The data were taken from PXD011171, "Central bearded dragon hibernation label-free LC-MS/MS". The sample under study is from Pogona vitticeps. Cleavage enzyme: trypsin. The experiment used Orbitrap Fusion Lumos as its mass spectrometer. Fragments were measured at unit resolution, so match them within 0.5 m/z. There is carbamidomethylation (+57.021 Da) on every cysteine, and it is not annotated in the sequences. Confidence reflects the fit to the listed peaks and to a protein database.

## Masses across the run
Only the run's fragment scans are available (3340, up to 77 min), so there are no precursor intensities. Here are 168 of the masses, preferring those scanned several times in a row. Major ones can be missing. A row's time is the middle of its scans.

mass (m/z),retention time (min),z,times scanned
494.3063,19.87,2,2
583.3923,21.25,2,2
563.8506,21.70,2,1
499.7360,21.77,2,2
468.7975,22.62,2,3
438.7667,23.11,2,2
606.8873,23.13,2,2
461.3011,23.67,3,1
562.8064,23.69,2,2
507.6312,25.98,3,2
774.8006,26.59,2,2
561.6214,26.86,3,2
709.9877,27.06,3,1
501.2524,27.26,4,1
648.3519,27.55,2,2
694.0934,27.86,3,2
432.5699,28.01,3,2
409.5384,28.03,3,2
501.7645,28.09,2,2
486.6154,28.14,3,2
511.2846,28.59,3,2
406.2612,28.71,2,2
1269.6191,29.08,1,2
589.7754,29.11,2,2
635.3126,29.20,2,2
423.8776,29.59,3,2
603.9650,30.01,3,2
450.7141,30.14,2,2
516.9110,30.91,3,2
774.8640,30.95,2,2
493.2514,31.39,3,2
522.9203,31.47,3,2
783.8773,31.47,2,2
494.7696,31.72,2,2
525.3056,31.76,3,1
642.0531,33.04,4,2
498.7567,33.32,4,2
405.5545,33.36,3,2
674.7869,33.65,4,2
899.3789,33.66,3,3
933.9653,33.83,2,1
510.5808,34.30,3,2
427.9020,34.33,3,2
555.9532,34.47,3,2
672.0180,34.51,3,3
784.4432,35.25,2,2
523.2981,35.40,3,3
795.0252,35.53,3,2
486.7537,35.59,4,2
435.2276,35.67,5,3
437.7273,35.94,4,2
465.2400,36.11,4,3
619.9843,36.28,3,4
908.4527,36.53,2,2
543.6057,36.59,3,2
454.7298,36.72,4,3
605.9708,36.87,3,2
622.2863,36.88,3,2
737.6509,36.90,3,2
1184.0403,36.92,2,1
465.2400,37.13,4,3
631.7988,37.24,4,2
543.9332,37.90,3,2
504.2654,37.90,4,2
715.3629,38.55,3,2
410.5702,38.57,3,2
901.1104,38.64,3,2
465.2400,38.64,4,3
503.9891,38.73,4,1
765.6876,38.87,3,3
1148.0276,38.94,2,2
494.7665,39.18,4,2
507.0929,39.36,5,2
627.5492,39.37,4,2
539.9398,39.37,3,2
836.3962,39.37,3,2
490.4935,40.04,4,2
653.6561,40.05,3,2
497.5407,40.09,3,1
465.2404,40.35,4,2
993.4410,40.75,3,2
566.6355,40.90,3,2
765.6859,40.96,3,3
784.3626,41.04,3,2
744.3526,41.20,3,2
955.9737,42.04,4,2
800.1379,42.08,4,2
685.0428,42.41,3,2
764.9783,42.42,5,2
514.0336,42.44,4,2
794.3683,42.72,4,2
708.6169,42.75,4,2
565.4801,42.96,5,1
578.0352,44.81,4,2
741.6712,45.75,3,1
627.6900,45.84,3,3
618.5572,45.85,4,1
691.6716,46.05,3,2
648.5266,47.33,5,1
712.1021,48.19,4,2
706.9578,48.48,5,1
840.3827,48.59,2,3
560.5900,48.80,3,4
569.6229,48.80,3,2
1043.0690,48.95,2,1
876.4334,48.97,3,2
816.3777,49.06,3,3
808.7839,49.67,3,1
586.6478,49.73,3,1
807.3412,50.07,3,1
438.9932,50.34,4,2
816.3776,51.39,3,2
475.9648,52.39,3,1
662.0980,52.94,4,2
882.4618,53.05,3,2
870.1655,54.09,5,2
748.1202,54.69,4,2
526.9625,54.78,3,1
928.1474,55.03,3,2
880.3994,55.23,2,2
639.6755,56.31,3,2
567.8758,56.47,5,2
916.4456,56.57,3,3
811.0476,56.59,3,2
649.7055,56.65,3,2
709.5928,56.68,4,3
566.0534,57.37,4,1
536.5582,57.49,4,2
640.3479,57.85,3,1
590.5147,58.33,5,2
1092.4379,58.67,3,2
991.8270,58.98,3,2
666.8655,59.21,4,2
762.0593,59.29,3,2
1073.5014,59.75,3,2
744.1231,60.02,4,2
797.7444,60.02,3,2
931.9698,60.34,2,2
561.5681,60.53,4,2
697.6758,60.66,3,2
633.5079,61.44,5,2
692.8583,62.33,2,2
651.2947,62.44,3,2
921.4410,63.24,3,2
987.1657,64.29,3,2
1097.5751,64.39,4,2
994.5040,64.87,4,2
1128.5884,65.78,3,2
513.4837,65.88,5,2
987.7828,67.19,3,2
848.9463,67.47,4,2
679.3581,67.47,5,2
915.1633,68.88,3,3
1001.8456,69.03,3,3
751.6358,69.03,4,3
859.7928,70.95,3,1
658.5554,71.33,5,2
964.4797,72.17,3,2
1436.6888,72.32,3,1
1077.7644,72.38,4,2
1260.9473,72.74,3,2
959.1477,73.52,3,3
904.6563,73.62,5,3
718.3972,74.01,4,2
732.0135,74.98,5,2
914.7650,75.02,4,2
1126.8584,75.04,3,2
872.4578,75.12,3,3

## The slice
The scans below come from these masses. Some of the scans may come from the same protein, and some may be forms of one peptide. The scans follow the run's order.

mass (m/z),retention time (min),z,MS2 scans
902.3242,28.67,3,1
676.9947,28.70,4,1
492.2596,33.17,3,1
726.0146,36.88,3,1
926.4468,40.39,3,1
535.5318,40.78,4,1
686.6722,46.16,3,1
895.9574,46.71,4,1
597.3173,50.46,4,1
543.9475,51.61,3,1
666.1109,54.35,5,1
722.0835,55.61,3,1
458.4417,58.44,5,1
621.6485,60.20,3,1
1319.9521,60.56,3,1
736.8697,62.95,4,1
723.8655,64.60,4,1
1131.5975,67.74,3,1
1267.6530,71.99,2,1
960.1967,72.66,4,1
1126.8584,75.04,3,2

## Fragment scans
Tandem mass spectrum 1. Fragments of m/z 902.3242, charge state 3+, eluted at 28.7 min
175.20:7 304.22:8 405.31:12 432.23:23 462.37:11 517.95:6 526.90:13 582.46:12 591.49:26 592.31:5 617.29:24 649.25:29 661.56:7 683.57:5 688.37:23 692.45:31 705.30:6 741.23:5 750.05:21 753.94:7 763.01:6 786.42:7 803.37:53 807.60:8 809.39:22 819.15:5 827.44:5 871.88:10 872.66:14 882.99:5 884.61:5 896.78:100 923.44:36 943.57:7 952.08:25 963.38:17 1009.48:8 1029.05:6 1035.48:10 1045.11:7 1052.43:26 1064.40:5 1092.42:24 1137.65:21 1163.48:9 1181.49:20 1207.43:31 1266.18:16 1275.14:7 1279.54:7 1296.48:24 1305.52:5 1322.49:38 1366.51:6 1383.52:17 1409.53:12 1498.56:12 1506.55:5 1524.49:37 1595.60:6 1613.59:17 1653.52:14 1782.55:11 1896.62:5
Peaks accounted for:
| m/z | ion |
|---|---|
| 175.20 | y1 +R |
| 304.22 | y2 +E |
| 649.25 | y5 +GCK |
| 809.39 | y6 +C |
| 405.31 | y6++ |
| 923.44 | y7 +N |
| 462.37 | y7++ |
| 1052.43 | y8 +E |
| 526.90 | y8++ |
| 1181.49 | y9 +E |
| 591.49 | y9++ |
| 1296.48 | y10 +D |
| 1383.52 | y11 +S |
| 692.45 | y11++ |
| 1498.56 | y12 +D |
| 750.05 | y12++ |
| 1613.59 | y13 +D |
| 807.60 | y13++ |
| 871.88 | y14++ +E |
| 952.08 | y15++ +C |
| 1009.48 | y16++ +D |
| 1045.11 | y17++ +A |
| 1275.14 | y21++ |
| 617.29 | b5 |
| 688.37 | b6 +A |
| 803.37 | b7 +D |
| 963.38 | b8 +C |
| 1092.42 | b9 +E |
| 1207.43 | b10 +D |
| 1322.49 | b11 +D |
| 1409.53 | b12 +S |
| 705.30 | b12++ |
| 1524.49 | b13 +D |
| 763.01 | b13++ |
| 1653.52 | b14 +E |
| 827.44 | b14++ |
| 1782.55 | b15 +E |
| 1896.62 | b16 +N |
| 1029.05 | b17++ +C |
| 1035.48 | y8-NH3 |
| 1163.48 | y9-H2O |
| 1279.54 | y10-NH3 |
| 1366.51 | y11-NH3 |
| 1595.60 | y13-H2O |
| 786.42 | b7-NH3 |
| 1305.52 | b11-NH3 |
| 1506.55 | b13-H2O |
| 753.94 | b13-H2O++ |
| 882.99 | b15-H2O++ |
| 1064.40 | a9 |
| 432.23 | b3 or y3 |
| 1137.65 | y19++ or b19++ |
| 1266.18 | b21++ or y21-H2O++ |
| 896.78 | precursor-H2O+++ |
Assignment: RCDGQADCEDDSDEENCGCKER
Estimated probability: 0.99

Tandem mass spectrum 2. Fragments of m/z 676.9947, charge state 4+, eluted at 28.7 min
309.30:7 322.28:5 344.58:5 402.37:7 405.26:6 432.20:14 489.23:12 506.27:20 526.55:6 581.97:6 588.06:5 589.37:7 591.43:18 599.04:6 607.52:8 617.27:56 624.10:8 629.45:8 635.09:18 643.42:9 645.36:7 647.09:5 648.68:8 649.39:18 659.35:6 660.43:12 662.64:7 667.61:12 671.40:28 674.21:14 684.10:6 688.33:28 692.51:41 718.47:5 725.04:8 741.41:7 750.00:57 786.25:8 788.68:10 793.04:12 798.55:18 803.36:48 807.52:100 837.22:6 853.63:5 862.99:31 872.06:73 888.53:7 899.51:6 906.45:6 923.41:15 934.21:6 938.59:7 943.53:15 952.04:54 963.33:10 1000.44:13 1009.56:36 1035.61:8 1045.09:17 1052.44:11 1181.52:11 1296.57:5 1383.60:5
Same neutral mass as scan 1, at another charge and at about the same time. The peaks in common include that scan's y11, y11++, y12++, y13++, y14++, y15++, y16++ and y17++.
Peaks accounted for:
| m/z | ion |
|---|---|
| 649.39 | y5 |
| 405.26 | y6++ +C |
| 923.41 | y7 +N |
| 1052.44 | y8 +E |
| 1181.52 | y9 +E |
| 591.43 | y9++ |
| 1296.57 | y10 +D |
| 1383.60 | y11 +S |
| 692.51 | y11++ |
| 750.00 | y12++ +D |
| 807.52 | y13++ +D |
| 872.06 | y14++ +E |
| 952.04 | y15++ +C |
| 635.09 | y15+++ |
| 1009.56 | y16++ +D |
| 1045.09 | y17++ +A |
| 489.23 | b4 |
| 617.27 | b5 +Q |
| 309.30 | b5++ |
| 688.33 | b6 +A |
| 344.58 | b6++ |
| 803.36 | b7 +D |
| 402.37 | b7++ |
| 963.33 | b8 +C |
| 906.45 | y7-NH3 |
| 798.55 | y13-H2O++ |
| 862.99 | y14-H2O++ |
| 1000.44 | y16-H2O++ |
| 786.25 | b7-NH3 |
| 589.37 | a5 |
| 432.20 | b3 or y3 |
Assignment: RCDGQADCEDDSDEENCGCKER
Estimated probability: 0.99

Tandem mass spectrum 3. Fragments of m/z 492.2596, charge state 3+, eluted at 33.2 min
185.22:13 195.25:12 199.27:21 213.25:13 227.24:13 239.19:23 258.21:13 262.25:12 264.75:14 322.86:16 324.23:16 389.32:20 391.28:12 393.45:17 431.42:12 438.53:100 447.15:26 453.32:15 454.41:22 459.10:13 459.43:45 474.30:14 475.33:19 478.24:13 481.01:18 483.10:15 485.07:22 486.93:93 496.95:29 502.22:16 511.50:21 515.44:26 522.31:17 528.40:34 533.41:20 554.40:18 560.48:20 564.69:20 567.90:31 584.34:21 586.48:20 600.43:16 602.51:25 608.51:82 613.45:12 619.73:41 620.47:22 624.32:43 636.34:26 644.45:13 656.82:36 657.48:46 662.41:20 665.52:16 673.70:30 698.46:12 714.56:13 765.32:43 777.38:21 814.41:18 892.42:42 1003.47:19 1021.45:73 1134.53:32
Peaks accounted for:
| m/z | ion |
|---|---|
| 533.41 | y4 |
| 662.41 | y5 +E |
| 777.38 | y6 +D |
| 389.32 | y6++ |
| 892.42 | y7 +D |
| 447.15 | y7++ |
| 1021.45 | y8 +E |
| 511.50 | y8++ |
| 1134.53 | y9 +I |
| 567.90 | y9++ |
| 624.32 | y10++ +L |
| 673.70 | y11++ +V |
| 454.41 | b4 |
| 698.46 | b6 +ED |
| 600.43 | b10++ |
| 324.23 | b3-NH3 |
Assignment: KVLIEDDEEKEK
Estimated probability: 0.99

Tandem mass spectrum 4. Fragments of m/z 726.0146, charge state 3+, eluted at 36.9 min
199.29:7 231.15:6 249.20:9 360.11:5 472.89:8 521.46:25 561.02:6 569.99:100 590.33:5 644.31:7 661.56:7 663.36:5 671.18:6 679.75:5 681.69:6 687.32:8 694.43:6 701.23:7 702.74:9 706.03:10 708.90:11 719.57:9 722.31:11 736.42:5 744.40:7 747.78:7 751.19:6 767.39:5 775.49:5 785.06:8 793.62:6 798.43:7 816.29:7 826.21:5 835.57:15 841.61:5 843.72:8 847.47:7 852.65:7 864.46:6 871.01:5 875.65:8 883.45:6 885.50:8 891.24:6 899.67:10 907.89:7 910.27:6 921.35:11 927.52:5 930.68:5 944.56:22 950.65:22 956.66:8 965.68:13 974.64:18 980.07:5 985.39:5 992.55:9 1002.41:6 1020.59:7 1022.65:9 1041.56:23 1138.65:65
Peaks accounted for:
| m/z | ion |
|---|---|
| 661.56 | y5 |
| 847.47 | y7 +GE |
| 944.56 | y8 +P |
| 472.89 | y8++ |
| 1041.56 | y9 +P |
| 521.46 | y9++ |
| 1138.65 | y10 +P |
| 569.99 | y10++ |
| 785.06 | y14++ |
| 835.57 | y15++ +T |
| 950.65 | y17++ +TE |
| 927.52 | y8-NH3 |
| 360.11 | b3-H2O |
| 590.33 | b5-H2O |
| 921.35 | b8-H2O |
| 249.20 | a2 |
Assignment: EFTETDESVPPPGEEEKKK
Estimated probability: 0.99

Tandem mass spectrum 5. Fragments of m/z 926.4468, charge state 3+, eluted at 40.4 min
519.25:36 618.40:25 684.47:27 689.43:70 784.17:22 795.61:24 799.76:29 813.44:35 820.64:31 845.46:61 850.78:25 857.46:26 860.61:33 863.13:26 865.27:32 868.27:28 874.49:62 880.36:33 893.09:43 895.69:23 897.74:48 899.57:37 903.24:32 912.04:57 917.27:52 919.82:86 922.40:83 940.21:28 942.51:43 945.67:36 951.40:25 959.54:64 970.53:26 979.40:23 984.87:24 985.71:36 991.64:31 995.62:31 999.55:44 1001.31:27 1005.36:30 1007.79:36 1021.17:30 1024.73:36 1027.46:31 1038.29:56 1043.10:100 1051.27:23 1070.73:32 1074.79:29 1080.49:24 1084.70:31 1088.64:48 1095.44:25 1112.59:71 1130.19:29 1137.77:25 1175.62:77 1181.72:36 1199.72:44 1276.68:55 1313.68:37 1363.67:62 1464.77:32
Peaks accounted for:
| m/z | ion |
|---|---|
| 519.25 | y4 |
| 618.40 | y5 +V |
| 689.43 | y6 +A |
| 845.46 | y8 +GV |
| 959.54 | y9 +N |
| 1088.64 | y10 +E |
| 1175.62 | y11 +S |
| 1276.68 | y12 +T |
| 1363.67 | y13 +S |
| 1464.77 | y14 +T |
| 684.47 | b6 |
| 813.44 | b7 +E |
| 942.51 | b8 +E |
| 999.55 | b9 +G |
| 1112.59 | b10 +L |
| 1199.72 | b11 +S |
| 1313.68 | b12 +N |
| 995.62 | b19++ |
| 1080.49 | b21++ +VA |
| 1130.19 | b22++ +V |
Assignment: QLRSQAEEGLSNTSTSENGVAVQESR
Estimated probability: 0.98

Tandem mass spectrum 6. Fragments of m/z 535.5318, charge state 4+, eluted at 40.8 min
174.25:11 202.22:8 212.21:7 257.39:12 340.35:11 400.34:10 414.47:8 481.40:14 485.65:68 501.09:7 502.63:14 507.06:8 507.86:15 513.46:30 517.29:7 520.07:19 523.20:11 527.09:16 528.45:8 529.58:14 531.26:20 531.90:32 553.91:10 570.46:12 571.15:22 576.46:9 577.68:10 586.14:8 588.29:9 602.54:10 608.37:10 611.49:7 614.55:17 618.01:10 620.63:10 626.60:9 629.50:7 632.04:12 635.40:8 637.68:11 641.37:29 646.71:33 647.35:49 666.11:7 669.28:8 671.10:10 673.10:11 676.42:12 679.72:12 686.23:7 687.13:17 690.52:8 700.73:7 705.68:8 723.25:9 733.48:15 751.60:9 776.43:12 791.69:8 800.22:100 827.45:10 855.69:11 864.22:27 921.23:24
Peaks accounted for:
| m/z | ion |
|---|---|
| 513.46 | y4 |
| 257.39 | y4++ |
| 676.42 | y5 +Y |
| 733.48 | y6 +G |
| 751.60 | y13++ |
| 800.22 | y14++ +P |
| 864.22 | y15++ +Q |
| 921.23 | y16++ +N |
| 646.71 | y17+++ +P |
| 202.22 | b2 +NS |
| 523.20 | b5-H2O |
| 531.26 | precursor-H2O++++ |
Assignment: NSPNQPQVRDGNVGYPKLR
Estimated probability: 0.99

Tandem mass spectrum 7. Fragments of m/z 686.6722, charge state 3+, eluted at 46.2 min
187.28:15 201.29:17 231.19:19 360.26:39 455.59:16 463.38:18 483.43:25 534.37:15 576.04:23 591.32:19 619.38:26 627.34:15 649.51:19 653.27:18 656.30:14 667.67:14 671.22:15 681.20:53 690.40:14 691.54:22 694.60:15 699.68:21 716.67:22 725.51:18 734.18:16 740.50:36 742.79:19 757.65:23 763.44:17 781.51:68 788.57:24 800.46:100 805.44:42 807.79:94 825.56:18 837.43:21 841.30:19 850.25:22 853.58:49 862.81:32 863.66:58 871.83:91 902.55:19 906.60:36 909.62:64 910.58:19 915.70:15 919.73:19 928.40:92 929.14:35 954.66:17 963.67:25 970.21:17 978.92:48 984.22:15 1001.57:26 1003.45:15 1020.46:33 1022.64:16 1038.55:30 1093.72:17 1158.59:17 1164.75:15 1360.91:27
Peaks accounted for:
| m/z | ion |
|---|---|
| 463.38 | y4 |
| 591.32 | y5 +Q |
| 690.40 | y6 +V |
| 805.44 | y7 +D |
| 906.60 | y8 +T |
| 1020.46 | y9 +N |
| 788.57 | y14++ |
| 483.43 | b4 |
| 740.50 | b6 +PC |
| 853.58 | b7 +L |
| 1038.55 | b9 +GQ |
| 627.34 | b11++ +NT |
| 862.81 | b15++ |
| 231.19 | y2-NH3 |
| 725.51 | b13-H2O++ |
| 954.66 | b17-H2O++ |
| 825.56 | a7 |
| 963.67 | b17++ or y17-H2O++ |
Assignment: NLRVPCLGQNTDVQKSDN
Estimated probability: 0.99

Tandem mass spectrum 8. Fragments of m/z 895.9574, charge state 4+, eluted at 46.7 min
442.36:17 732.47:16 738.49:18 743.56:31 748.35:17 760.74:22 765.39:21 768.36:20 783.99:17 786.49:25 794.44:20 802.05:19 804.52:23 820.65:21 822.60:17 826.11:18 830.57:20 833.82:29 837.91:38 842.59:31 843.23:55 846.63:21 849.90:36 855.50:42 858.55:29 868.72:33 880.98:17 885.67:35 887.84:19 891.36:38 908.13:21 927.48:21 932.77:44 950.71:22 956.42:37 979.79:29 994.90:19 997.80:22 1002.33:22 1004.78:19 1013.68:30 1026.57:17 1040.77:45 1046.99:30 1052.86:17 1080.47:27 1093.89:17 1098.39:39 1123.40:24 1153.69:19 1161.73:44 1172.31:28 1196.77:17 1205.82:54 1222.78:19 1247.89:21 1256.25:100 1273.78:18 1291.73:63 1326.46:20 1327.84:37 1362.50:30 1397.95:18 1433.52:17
Peaks accounted for:
| m/z | ion |
|---|---|
| 743.56 | y13++ |
| 868.72 | y15++ +HL |
| 1040.77 | y18++ +SEQ |
| 1098.39 | y19++ +D |
| 732.47 | y19+++ |
| 1205.82 | y21++ +SQ |
| 1256.25 | y22++ +T |
| 837.91 | y22+++ |
| 1291.73 | y23++ +A |
| 1362.50 | y25++ +AA |
| 956.42 | y27+++ +AA |
| 1013.68 | y29+++ +TA |
| 1080.47 | y31+++ +VT |
| 442.36 | b4 |
| 786.49 | b8 |
| 1093.89 | b32+++ |
| 768.36 | b8-H2O |
| 932.77 | y26+++ or y16++ |
| 1153.69 | b13-H2O or y20-NH3++ |
| 891.36 | precursor-H2O++++ |
Assignment: TIKVTTAAAAAATSQDSEQHLSELREPAQGTNQR
Estimated probability: 0.99

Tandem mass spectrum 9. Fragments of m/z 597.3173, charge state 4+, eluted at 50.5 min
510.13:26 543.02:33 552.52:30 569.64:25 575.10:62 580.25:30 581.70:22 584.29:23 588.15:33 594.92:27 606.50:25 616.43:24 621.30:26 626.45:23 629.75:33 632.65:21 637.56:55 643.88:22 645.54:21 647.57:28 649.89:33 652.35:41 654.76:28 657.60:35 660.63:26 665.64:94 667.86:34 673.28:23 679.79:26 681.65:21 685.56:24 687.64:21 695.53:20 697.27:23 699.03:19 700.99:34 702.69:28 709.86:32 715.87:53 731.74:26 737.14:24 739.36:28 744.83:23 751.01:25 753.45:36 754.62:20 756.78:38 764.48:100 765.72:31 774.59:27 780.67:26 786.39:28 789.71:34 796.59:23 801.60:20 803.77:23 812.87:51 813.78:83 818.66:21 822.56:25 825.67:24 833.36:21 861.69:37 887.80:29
Peaks accounted for:
| m/z | ion |
|---|---|
| 715.87 | y13++ |
| 764.48 | y14++ +P |
| 812.87 | y15++ +P |
| 861.69 | y16++ +P |
| 702.69 | b13++ |
| 510.13 | y4 or y14+++ |
Assignment: ARNLPLPPPPPPRGGDLMGYDR
Estimated probability: 0.90

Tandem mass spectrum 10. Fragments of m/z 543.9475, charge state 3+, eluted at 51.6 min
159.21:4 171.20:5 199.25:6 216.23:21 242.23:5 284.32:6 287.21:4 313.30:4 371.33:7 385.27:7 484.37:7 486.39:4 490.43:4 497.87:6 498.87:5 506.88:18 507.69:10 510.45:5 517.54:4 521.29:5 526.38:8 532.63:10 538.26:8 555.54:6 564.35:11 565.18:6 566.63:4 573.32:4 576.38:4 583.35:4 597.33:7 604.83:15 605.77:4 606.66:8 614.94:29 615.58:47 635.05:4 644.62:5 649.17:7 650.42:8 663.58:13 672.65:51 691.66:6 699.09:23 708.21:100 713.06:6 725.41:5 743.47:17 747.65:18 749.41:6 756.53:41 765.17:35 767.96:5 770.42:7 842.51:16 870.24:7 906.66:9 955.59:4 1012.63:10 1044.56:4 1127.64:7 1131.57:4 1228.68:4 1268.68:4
Peaks accounted for:
| m/z | ion |
|---|---|
| 284.32 | y2 +HK |
| 371.33 | y3 +S |
| 484.37 | y4 +L |
| 743.47 | y6 +KM |
| 842.51 | y7 +V |
| 955.59 | y8 +L |
| 1012.63 | y9 +G |
| 506.88 | y9++ |
| 1127.64 | y10 +D |
| 564.35 | y10++ |
| 1228.68 | y11 +T |
| 614.94 | y11++ |
| 672.65 | y12++ +D |
| 708.21 | y13++ +A |
| 765.17 | y14++ +N |
| 216.23 | b2 +TN |
| 287.21 | b3 +A |
| 597.33 | y5-H2O |
| 725.41 | y6-H2O |
| 663.58 | y12-H2O++ |
| 699.09 | y13-H2O++ |
| 385.27 | b4-NH3 |
| 770.42 | b8-H2O |
| 538.26 | precursor-H2O+++ |
Assignment: TNADTDGLVKMLSHK
Estimated probability: 0.99

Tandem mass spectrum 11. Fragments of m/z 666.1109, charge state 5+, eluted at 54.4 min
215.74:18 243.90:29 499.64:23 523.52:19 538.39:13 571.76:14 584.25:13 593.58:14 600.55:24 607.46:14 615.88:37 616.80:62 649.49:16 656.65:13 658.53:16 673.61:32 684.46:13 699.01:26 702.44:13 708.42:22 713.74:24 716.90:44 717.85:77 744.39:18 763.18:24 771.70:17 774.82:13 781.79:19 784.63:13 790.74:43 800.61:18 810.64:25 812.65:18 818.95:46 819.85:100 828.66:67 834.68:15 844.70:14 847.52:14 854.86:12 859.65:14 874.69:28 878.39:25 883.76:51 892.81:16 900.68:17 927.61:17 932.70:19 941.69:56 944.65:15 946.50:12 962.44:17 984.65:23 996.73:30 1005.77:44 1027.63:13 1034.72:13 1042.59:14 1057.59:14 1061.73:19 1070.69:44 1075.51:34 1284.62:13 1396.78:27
Peaks accounted for:
| m/z | ion |
|---|---|
| 615.88 | y9++ |
| 673.61 | y10++ +D |
| 716.90 | y11++ +S |
| 790.74 | y12++ +F |
| 818.95 | y13++ +G |
| 883.76 | y14++ +E |
| 1005.77 | y16++ +ED |
| 946.50 | b9 |
| 1075.51 | b10 +E |
| 538.39 | b10++ |
| 1396.78 | y24-H2O++ |
| 684.46 | y5-NH3 or b6-NH3 |
| 874.69 | b16++ or y14-H2O++ |
| 1027.63 | y8-NH3 or y26-H2O+++ |
Assignment: IDCKPSGTSELEEDEGFSDWSQKLEQRR
Estimated probability: 0.90

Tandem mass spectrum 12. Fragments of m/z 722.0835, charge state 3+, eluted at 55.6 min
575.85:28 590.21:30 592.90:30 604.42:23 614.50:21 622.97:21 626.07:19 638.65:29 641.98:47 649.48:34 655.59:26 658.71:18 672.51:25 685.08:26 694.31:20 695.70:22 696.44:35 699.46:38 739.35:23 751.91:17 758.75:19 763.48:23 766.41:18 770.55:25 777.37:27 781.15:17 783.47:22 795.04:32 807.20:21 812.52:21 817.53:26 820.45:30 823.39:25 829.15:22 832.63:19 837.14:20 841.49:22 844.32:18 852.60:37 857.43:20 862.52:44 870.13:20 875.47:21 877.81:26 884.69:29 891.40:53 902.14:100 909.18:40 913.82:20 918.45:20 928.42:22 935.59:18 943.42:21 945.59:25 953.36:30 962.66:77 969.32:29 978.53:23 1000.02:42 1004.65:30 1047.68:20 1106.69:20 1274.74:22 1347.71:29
Peaks accounted for:
| m/z | ion |
|---|---|
| 604.42 | y5 |
| 817.53 | y7 +NV |
| 945.59 | y8 +Q |
| 1274.74 | y11 +SEI |
| 694.31 | y12++ +L |
| 913.82 | y17++ |
| 641.98 | y18+++ +P |
| 777.37 | b8 |
| 1106.69 | b11 +LSE |
| 1347.71 | b13 +IQ |
| 781.15 | b15++ +NV |
| 592.90 | b17+++ +KS |
| 953.36 | b18++ +E |
Assignment: KLPGPAVNLSEIQNVKSELK
Estimated probability: 0.90

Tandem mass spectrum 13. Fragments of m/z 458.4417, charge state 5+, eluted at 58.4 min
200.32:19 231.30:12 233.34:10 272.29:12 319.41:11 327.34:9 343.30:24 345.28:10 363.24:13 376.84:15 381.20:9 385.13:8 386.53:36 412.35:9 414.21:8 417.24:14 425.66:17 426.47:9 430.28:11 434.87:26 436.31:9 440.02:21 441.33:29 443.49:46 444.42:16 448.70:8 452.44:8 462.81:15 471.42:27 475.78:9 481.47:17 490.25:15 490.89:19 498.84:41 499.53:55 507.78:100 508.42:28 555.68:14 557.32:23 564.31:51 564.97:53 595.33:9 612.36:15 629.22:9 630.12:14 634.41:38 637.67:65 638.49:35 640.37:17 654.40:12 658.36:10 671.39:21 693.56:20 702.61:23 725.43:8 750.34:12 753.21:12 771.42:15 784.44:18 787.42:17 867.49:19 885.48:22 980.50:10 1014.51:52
Peaks accounted for:
| m/z | ion |
|---|---|
| 272.29 | y2 +PR |
| 343.30 | y3 +A |
| 471.42 | y4 +K |
| 634.41 | y5 +Y |
| 771.42 | y6 +H |
| 386.53 | y6++ |
| 564.31 | y9++ +IEN |
| 753.21 | y12++ +TEF |
| 980.50 | y16++ |
| 671.39 | b6 |
| 784.44 | b7 +L |
| 507.78 | b9++ +TE |
| 498.84 | b9-H2O++ |
| 443.49 | b8++ or y7++ |
| 637.67 | y10++ or b11++ |
| 693.56 | b12-H2O++ or y11-H2O++ |
| 702.61 | y11++ or b12++ |
| 885.48 | y7 or b8 |
| 1014.51 | y8 or b9 |
Assignment: NLTRADLTEFIENHYKAPR
Estimated probability: 0.99

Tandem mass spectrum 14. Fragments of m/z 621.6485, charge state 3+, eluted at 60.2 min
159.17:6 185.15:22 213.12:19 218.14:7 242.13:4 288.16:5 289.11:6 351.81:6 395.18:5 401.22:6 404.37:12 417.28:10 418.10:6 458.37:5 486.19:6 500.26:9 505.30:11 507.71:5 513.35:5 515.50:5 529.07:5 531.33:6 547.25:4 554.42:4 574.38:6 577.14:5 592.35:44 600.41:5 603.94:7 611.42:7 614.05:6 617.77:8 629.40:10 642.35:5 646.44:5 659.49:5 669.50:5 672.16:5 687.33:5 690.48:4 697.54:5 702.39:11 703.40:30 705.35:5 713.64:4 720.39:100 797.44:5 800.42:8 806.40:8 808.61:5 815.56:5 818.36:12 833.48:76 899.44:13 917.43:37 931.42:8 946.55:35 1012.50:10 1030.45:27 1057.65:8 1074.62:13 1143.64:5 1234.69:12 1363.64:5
Peaks accounted for:
| m/z | ion |
|---|---|
| 218.14 | y2 +AK |
| 404.37 | y3 +W |
| 505.30 | y4 +T |
| 592.35 | y5 +S |
| 720.39 | y6 +Q |
| 833.48 | y7 +I |
| 417.28 | y7++ |
| 946.55 | y8 +L |
| 1074.62 | y9 +Q |
| 1234.69 | y10 +C |
| 617.77 | y10++ |
| 1363.64 | y11 +E |
| 213.12 | b2 +VL |
| 500.26 | b5 +SAE |
| 629.40 | b6 +E |
| 917.43 | b8 +CQ |
| 1030.45 | b9 +L |
| 1143.64 | b10 +I |
| 574.38 | y5-H2O |
| 702.39 | y6-H2O |
| 703.40 | y6-NH3 |
| 815.56 | y7-H2O |
| 1057.65 | y9-NH3 |
| 611.42 | b6-H2O |
| 899.44 | b8-H2O |
| 1012.50 | b9-H2O |
| 185.15 | a2 |
| 159.17 | immonium W |
Assignment: VLSAEECQLIQSTWAK
Estimated probability: 0.99

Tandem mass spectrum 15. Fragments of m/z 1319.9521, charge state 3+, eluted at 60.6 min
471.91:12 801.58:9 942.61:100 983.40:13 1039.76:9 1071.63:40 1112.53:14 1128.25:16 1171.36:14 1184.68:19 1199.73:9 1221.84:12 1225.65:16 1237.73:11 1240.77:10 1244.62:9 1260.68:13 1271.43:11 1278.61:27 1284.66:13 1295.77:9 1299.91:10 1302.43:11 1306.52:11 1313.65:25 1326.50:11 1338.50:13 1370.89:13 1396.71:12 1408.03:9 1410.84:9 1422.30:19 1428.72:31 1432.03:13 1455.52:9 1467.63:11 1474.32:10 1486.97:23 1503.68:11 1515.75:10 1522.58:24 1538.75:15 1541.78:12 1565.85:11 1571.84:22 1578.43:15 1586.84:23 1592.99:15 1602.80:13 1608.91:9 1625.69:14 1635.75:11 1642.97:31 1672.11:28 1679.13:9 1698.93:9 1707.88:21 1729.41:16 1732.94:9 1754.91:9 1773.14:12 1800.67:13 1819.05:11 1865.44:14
Peaks accounted for:
| m/z | ion |
|---|---|
| 983.40 | y9 |
| 1112.53 | y10 +E |
| 1225.65 | y11 +I |
| 1338.50 | y12 +I |
| 1467.63 | y13 +E |
| 1538.75 | y14 +A |
| 1754.91 | y16 +SE |
| 1128.25 | y21++ |
| 1586.84 | y30++ |
| 1642.97 | y31++ +L |
| 1672.11 | y32++ +G |
| 1515.75 | b15 |
| 942.61 | y27-H2O+++ or y27-NH3+++ |
| 1800.67 | y35++ or b18 |
Assignment: TQEGEAGLQAMTAQVTSPSGKMSEAEIIEGEDSAYSVR
Estimated probability: 0.90

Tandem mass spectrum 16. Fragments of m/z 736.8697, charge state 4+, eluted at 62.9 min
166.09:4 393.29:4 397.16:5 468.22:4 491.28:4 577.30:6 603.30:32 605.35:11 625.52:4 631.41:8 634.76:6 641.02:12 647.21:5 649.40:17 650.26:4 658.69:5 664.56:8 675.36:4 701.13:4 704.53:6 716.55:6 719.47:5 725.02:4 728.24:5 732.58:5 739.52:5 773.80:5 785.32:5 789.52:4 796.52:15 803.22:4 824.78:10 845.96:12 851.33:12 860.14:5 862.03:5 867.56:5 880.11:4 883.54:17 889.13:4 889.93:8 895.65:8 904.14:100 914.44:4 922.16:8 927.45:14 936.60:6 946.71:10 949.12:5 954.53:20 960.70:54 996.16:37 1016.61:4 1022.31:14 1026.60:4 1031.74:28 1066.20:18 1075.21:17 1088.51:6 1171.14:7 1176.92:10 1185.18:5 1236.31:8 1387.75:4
Peaks accounted for:
| m/z | ion |
|---|---|
| 166.09 | y1 +F |
| 393.29 | y3 +IN |
| 649.40 | y6 +GKA |
| 796.52 | y7 +F |
| 883.54 | y8 +S |
| 954.53 | y9 +A |
| 1022.31 | y19++ |
| 397.16 | b3 +VCH |
| 468.22 | b4 +A |
| 605.35 | b5 +H |
| 904.14 | b16++ |
| 603.30 | b16+++ |
| 960.70 | b17++ +L |
| 641.02 | b17+++ |
| 996.16 | b18++ +A |
| 1031.74 | b19++ +A |
| 1075.21 | b20++ +S |
| 1176.92 | b22++ +FG |
| 927.45 | b26+++ |
| 631.41 | y6-H2O |
| 936.60 | y9-H2O |
| 1066.20 | b20-H2O++ |
| 577.30 | a5 |
| 650.26 | y6 isotope |
Assignment: VCHAHPTVSEAFREANLAASFGKAINF
Estimated probability: 0.99

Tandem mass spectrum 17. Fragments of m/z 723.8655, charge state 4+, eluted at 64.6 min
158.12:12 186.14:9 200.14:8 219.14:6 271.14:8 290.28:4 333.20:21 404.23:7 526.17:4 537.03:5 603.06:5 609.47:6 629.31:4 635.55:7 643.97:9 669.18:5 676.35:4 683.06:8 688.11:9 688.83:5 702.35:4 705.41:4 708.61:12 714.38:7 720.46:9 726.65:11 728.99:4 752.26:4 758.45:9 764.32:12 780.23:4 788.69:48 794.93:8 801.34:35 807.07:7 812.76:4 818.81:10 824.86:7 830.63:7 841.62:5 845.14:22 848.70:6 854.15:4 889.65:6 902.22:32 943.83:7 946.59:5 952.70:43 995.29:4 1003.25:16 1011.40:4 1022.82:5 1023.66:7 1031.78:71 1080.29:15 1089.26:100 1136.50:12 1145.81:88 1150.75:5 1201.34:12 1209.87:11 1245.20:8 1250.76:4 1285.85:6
Peaks accounted for:
| m/z | ion |
|---|---|
| 609.47 | y5 |
| 643.97 | y11++ |
| 708.61 | y12++ +E |
| 788.69 | y13++ +C |
| 845.14 | y14++ +I |
| 902.22 | y15++ +N |
| 952.70 | y16++ +T |
| 1003.25 | y17++ +T |
| 1031.78 | y18++ +G |
| 688.11 | y18+++ |
| 1089.26 | y19++ +D |
| 726.65 | y19+++ |
| 1145.81 | y20++ +L |
| 764.32 | y20+++ |
| 1209.87 | y21++ +Q |
| 1245.20 | y22++ +A |
| 186.14 | b2 +NA |
| 333.20 | b3 +F |
| 404.23 | b4 +A |
| 705.41 | y6-NH3 |
| 1080.29 | y19-H2O++ |
| 720.46 | y19-H2O+++ |
| 1136.50 | y20-H2O++ |
| 794.93 | b15-H2O++ |
| 158.12 | a2 or y1-NH3 |
| 758.45 | y20-H2O+++ or y20-NH3+++ |
Assignment: NAFAAQLDGTTNICETIGRHILTYGR
Estimated probability: 0.99

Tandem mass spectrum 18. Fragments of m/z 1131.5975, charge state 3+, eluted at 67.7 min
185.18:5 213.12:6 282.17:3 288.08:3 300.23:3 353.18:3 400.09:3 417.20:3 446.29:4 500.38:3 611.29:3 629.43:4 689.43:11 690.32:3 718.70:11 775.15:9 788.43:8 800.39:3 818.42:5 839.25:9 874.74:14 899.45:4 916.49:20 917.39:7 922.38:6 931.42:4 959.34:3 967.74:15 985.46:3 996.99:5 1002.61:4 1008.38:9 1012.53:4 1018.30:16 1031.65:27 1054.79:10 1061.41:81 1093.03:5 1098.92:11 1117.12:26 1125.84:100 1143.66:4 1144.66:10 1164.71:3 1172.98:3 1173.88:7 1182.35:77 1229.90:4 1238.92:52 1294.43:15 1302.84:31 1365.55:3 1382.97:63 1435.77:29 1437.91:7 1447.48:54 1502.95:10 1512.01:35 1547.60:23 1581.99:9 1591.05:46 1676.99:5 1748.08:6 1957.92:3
Against scan 14, this peptide measures about 1529.85 Da heavier. Shared peaks include scan 14's b2, b5, b6 and b10. Shifted by that mass, divided by the ion's charge: that scan's y2 to 1748.08 (y17 here), y7++ to 1182.35 (y22++ here), y10++ to 1382.97 (y25++ here).
Peaks accounted for:
| m/z | ion |
|---|---|
| 446.29 | y4 |
| 689.43 | y7 +GGE |
| 788.43 | y8 +V |
| 916.49 | y9 +K |
| 1031.65 | y10 +D |
| 1144.66 | y11 +L |
| 1435.77 | y14 +GPH |
| 718.70 | y14++ |
| 775.15 | y15++ +L |
| 1676.99 | y16 +K |
| 839.25 | y16++ |
| 1748.08 | y17 +A |
| 874.74 | y17++ |
| 967.74 | y18++ +W |
| 1018.30 | y19++ +T |
| 1061.41 | y20++ +S |
| 1182.35 | y22++ +IQ |
| 1238.92 | y23++ +L |
| 1302.84 | y24++ +Q |
| 1382.97 | y25++ +C |
| 1447.48 | y26++ +E |
| 1512.01 | y27++ +E |
| 1547.60 | y28++ +A |
| 1591.05 | y29++ +S |
| 1098.92 | y30+++ +L |
| 213.12 | b2 +VL |
| 300.23 | b3 +S |
| 500.38 | b5 +AE |
| 629.43 | b6 +E |
| 1143.66 | b10 |
| 1957.92 | b17 |
| 1229.90 | y23-H2O++ |
| 1502.95 | y27-H2O++ |
| 1581.99 | y29-H2O++ |
| 282.17 | b3-H2O |
| 353.18 | b4-H2O |
| 611.29 | b6-H2O |
| 1012.53 | b9-H2O |
| 185.18 | a2 |
| 1008.38 | b18++ or y27+++ |
| 1294.43 | b23-H2O++ or y24-NH3++ |
| 690.32 | y7 isotope |
Assignment: VLSAEECQLIQSTWAKLGPHLDKVGGEALSR
Estimated probability: 0.99

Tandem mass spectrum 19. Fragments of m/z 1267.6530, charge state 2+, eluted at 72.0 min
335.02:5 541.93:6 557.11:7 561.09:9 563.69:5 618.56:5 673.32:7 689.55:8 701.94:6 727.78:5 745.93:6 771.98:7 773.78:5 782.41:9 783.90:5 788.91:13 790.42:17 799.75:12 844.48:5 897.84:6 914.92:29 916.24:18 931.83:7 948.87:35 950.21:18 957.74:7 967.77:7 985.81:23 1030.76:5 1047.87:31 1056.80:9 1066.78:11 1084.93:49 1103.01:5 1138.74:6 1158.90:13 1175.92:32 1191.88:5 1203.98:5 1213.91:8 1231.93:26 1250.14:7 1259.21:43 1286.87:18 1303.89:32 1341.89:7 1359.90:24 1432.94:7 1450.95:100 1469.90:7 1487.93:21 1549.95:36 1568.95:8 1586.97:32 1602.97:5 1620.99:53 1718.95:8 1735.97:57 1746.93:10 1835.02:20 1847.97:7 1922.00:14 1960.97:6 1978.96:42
Peaks accounted for:
| m/z | ion |
|---|---|
| 788.91 | y7 |
| 948.87 | y8 +C |
| 1047.87 | y9 +V |
| 1175.92 | y10 +Q |
| 1303.89 | y11 +Q |
| 1450.95 | y12 +F |
| 1549.95 | y13 +V |
| 1620.99 | y14 +A |
| 1735.97 | y15 +D |
| 1835.02 | y16 +V |
| 1922.00 | y17 +S |
| 1978.96 | y18 +G |
| 799.75 | b8 |
| 914.92 | b9 +D |
| 985.81 | b10 +A |
| 1084.93 | b11 +V |
| 1231.93 | b12 +F |
| 1359.90 | b13 +Q |
| 1487.93 | b14 +Q |
| 1586.97 | b15 +V |
| 1746.93 | b16 +C |
| 1847.97 | b17 +T |
| 931.83 | y8-NH3 |
| 1030.76 | y9-NH3 |
| 1158.90 | y10-NH3 |
| 1286.87 | y11-NH3 |
| 1432.94 | y12-H2O |
| 1602.97 | y14-H2O |
| 782.41 | b8-NH3 |
| 897.84 | b9-NH3 |
| 967.77 | b10-H2O |
| 1066.78 | b11-H2O |
| 1213.91 | b12-H2O |
| 1341.89 | b13-H2O |
| 1469.90 | b14-H2O |
| 1568.95 | b15-H2O |
| 957.74 | a10 |
| 1056.80 | a11 |
| 1718.95 | y15-NH3 or a16 |
Assignment: KINAEGSVDAVFQQVCTQLDALK
Estimated probability: 0.99

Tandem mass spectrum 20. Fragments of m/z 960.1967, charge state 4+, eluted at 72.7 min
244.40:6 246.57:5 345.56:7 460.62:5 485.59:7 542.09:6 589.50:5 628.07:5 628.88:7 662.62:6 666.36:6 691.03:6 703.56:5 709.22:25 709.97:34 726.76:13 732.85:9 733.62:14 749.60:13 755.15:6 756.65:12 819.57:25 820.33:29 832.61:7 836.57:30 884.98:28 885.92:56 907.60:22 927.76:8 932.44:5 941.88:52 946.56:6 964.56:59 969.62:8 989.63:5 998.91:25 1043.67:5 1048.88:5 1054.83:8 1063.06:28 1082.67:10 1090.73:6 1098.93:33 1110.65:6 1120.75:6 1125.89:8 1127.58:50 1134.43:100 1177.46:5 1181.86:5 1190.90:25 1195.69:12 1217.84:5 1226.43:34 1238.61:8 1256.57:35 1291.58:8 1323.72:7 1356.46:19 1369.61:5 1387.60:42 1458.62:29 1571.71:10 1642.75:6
Peaks accounted for:
| m/z | ion |
|---|---|
| 589.50 | y5 |
| 749.60 | y6 +C |
| 836.57 | y7 +S |
| 907.60 | y8 +A |
| 964.56 | y9 +G |
| 1127.58 | y10 +Y |
| 1256.57 | y11 +E |
| 628.88 | y11++ |
| 1387.60 | y12 +M |
| 1458.62 | y13 +A |
| 1571.71 | y14 +L |
| 1642.75 | y15 +A |
| 832.61 | b8 |
| 969.62 | b9 +H |
| 485.59 | b9++ |
| 1082.67 | b10 +I |
| 542.09 | b10++ |
| 1195.69 | b11 +L |
| 1323.72 | b13 +GA |
| 662.62 | b13++ |
| 691.03 | b14++ +G |
| 726.76 | b15++ +A |
| 755.15 | b16++ +G |
| 819.57 | b17++ +E |
| 884.98 | b18++ +M |
| 941.88 | b19++ +I |
| 998.91 | b20++ +N |
| 1063.06 | b21++ +E |
| 709.22 | b21+++ |
| 1098.93 | b22++ +A |
| 732.85 | b22+++ |
| 1134.43 | b23++ +A |
| 756.65 | b23+++ |
| 1190.90 | b24++ +L |
| 1226.43 | b25++ +A |
| 1291.58 | b26++ +M |
| 1356.46 | b27++ +E |
| 946.56 | y9-H2O |
| 1110.65 | y10-NH3 |
| 1238.61 | y11-H2O |
| 989.63 | b20-H2O++ |
| 1181.86 | b24-H2O++ |
Assignment: STDRMLGAHILGAGAGEMINEAALAMEYGASCEDVAR
Estimated probability: 0.99

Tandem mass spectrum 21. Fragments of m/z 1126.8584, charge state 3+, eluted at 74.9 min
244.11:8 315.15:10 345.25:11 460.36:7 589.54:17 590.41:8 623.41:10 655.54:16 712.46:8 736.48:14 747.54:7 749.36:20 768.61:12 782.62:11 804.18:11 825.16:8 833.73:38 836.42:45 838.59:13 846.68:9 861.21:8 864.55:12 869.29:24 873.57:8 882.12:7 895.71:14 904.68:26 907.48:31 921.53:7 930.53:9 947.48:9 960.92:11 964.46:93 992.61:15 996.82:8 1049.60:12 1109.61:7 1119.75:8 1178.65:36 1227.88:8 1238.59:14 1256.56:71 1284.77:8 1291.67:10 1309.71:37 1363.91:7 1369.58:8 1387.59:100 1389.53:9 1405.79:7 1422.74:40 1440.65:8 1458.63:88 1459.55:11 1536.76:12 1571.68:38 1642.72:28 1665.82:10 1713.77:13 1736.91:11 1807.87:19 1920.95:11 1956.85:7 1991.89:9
Against scan 20, the neutral mass is about 459.20 Da lighter. Shared peaks include that scan's y7, y8, y9, y11, y12, y13, y14 and y15. Moved by the same mass, divided by the ion's charge: that scan's b10 to 623.41 (b6 here), b11 to 736.48 (b7 here), b13 to 864.55 (b9 here), b18++ to 655.54 (b14++ here), b21++ to 833.73 (b17++ here).
Peaks accounted for:
| m/z | ion |
|---|---|
| 345.25 | y3 +VAR |
| 460.36 | y4 +D |
| 749.36 | y6 +CE |
| 836.42 | y7 +S |
| 907.48 | y8 +A |
| 964.46 | y9 +G |
| 1256.56 | y11 +EY |
| 1387.59 | y12 +M |
| 1458.63 | y13 +A |
| 1571.68 | y14 +L |
| 1642.72 | y15 +A |
| 1713.77 | y16 +A |
| 1956.85 | y18 +NE |
| 623.41 | b6 |
| 736.48 | b7 +L |
| 864.55 | b9 +GA |
| 921.53 | b10 +G |
| 992.61 | b11 +A |
| 1049.60 | b12 +G |
| 1178.65 | b13 +E |
| 1309.71 | b14 +M |
| 655.54 | b14++ |
| 1422.74 | b15 +I |
| 1536.76 | b16 +N |
| 1665.82 | b17 +E |
| 833.73 | b17++ |
| 1736.91 | b18 +A |
| 869.29 | b18++ |
| 1807.87 | b19 +A |
| 904.68 | b19++ |
| 1920.95 | b20 +L |
| 960.92 | b20++ |
| 947.48 | y9-NH3 |
| 1109.61 | y10-H2O |
| 1238.59 | y11-H2O |
| 1369.58 | y12-H2O |
| 1440.65 | y13-H2O |
| 1284.77 | y25-H2O++ |
| 1291.67 | b14-H2O |
| 1405.79 | b15-NH3 |
| 895.71 | b19-H2O++ |
| 1227.88 | b25-H2O++ |
| 1459.55 | y13 isotope |
Assignment: MLGAHILGAGAGEMINEAALAMEYGASCEDVAR
Estimated probability: 0.99

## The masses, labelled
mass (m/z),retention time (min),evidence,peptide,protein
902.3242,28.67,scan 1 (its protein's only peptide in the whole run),RCDGQADCEDDSDEENCGCKER,CORIN (rests on one peptide)
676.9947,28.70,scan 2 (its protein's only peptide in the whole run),RCDGQADCEDDSDEENCGCKER,CORIN (rests on one peptide)
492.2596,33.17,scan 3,KVLIEDDEEKEK,LSP1
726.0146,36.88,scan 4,EFTETDESVPPPGEEEKKK,SMPX
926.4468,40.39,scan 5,QLRSQAEEGLSNTSTSENGVAVQESR,LSP1
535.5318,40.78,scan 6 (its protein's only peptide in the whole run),NSPNQPQVRDGNVGYPKLR,BAG3 (rests on one peptide)
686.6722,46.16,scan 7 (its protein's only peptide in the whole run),NLRVPCLGQNTDVQKSDN,NAA50 (rests on one peptide)
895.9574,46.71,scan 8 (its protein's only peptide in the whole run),TIKVTTAAAAAATSQDSEQHLSELREPAQGTNQR,COPS7A (rests on one peptide)
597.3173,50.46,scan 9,ARNLPLPPPPPPRGGDLMGYDR,HNRNPK
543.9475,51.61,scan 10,TNADTDGLVKMLSHK,DLD
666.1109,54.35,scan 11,IDCKPSGTSELEEDEGFSDWSQKLEQRR,LSP1
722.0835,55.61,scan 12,KLPGPAVNLSEIQNVKSELK,SMPX
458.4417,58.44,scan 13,NLTRADLTEFIENHYKAPR,UQCRC1
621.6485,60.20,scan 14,VLSAEECQLIQSTWAK,Hemoglobin subunit alpha-D-like (A0A6J0V5V6) (or a close relative)
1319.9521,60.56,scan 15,TQEGEAGLQAMTAQVTSPSGKMSEAEIIEGEDSAYSVR,FLNC
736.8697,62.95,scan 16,VCHAHPTVSEAFREANLAASFGKAINF,DLD
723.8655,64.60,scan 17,NAFAAQLDGTTNICETIGRHILTYGR,UQCRC1
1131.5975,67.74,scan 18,VLSAEECQLIQSTWAKLGPHLDKVGGEALSR,Hemoglobin subunit alpha-D-like (A0A6J0V5V6) (or a close relative)
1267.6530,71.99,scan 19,KINAEGSVDAVFQQVCTQLDALK,AK1
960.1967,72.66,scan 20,STDRMLGAHILGAGAGEMINEAALAMEYGASCEDVAR,DLD
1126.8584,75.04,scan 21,MLGAHILGAGAGEMINEAALAMEYGASCEDVAR,DLD

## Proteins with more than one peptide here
- Scans 3, 5 and 11: 3 peptides of Lymphocyte-specific protein 1 isoform X1 (LSP1, A0A6J0T741). These scans cover residues 52-105 and 418-429 of its 429 residues.
- Scans 4 and 12: 2 peptides of Small muscular protein (SMPX, A0A6J0TBH1). These scans cover residues 35-53 and 60-79 of its 86 residues.
- Scans 10, 16, 20 and 21: 4 peptides of Dihydrolipoyl dehydrogenase (DLD, A0A6J0SFW3). These scans cover residues 430-508 of its 508 residues.
- Scans 13 and 17: 2 peptides of Cytochrome b-c1 complex subunit 1, mitochondrial (UQCRC1, A0A6J0TZD8). These scans cover residues 212-230 and 398-423 of its 481 residues.
- Scans 14 and 18: 2 peptides of Hemoglobin subunit alpha-D-like (LOC110089112, A0A6J0V5V6). These scans cover residues 2-32 of its 142 residues.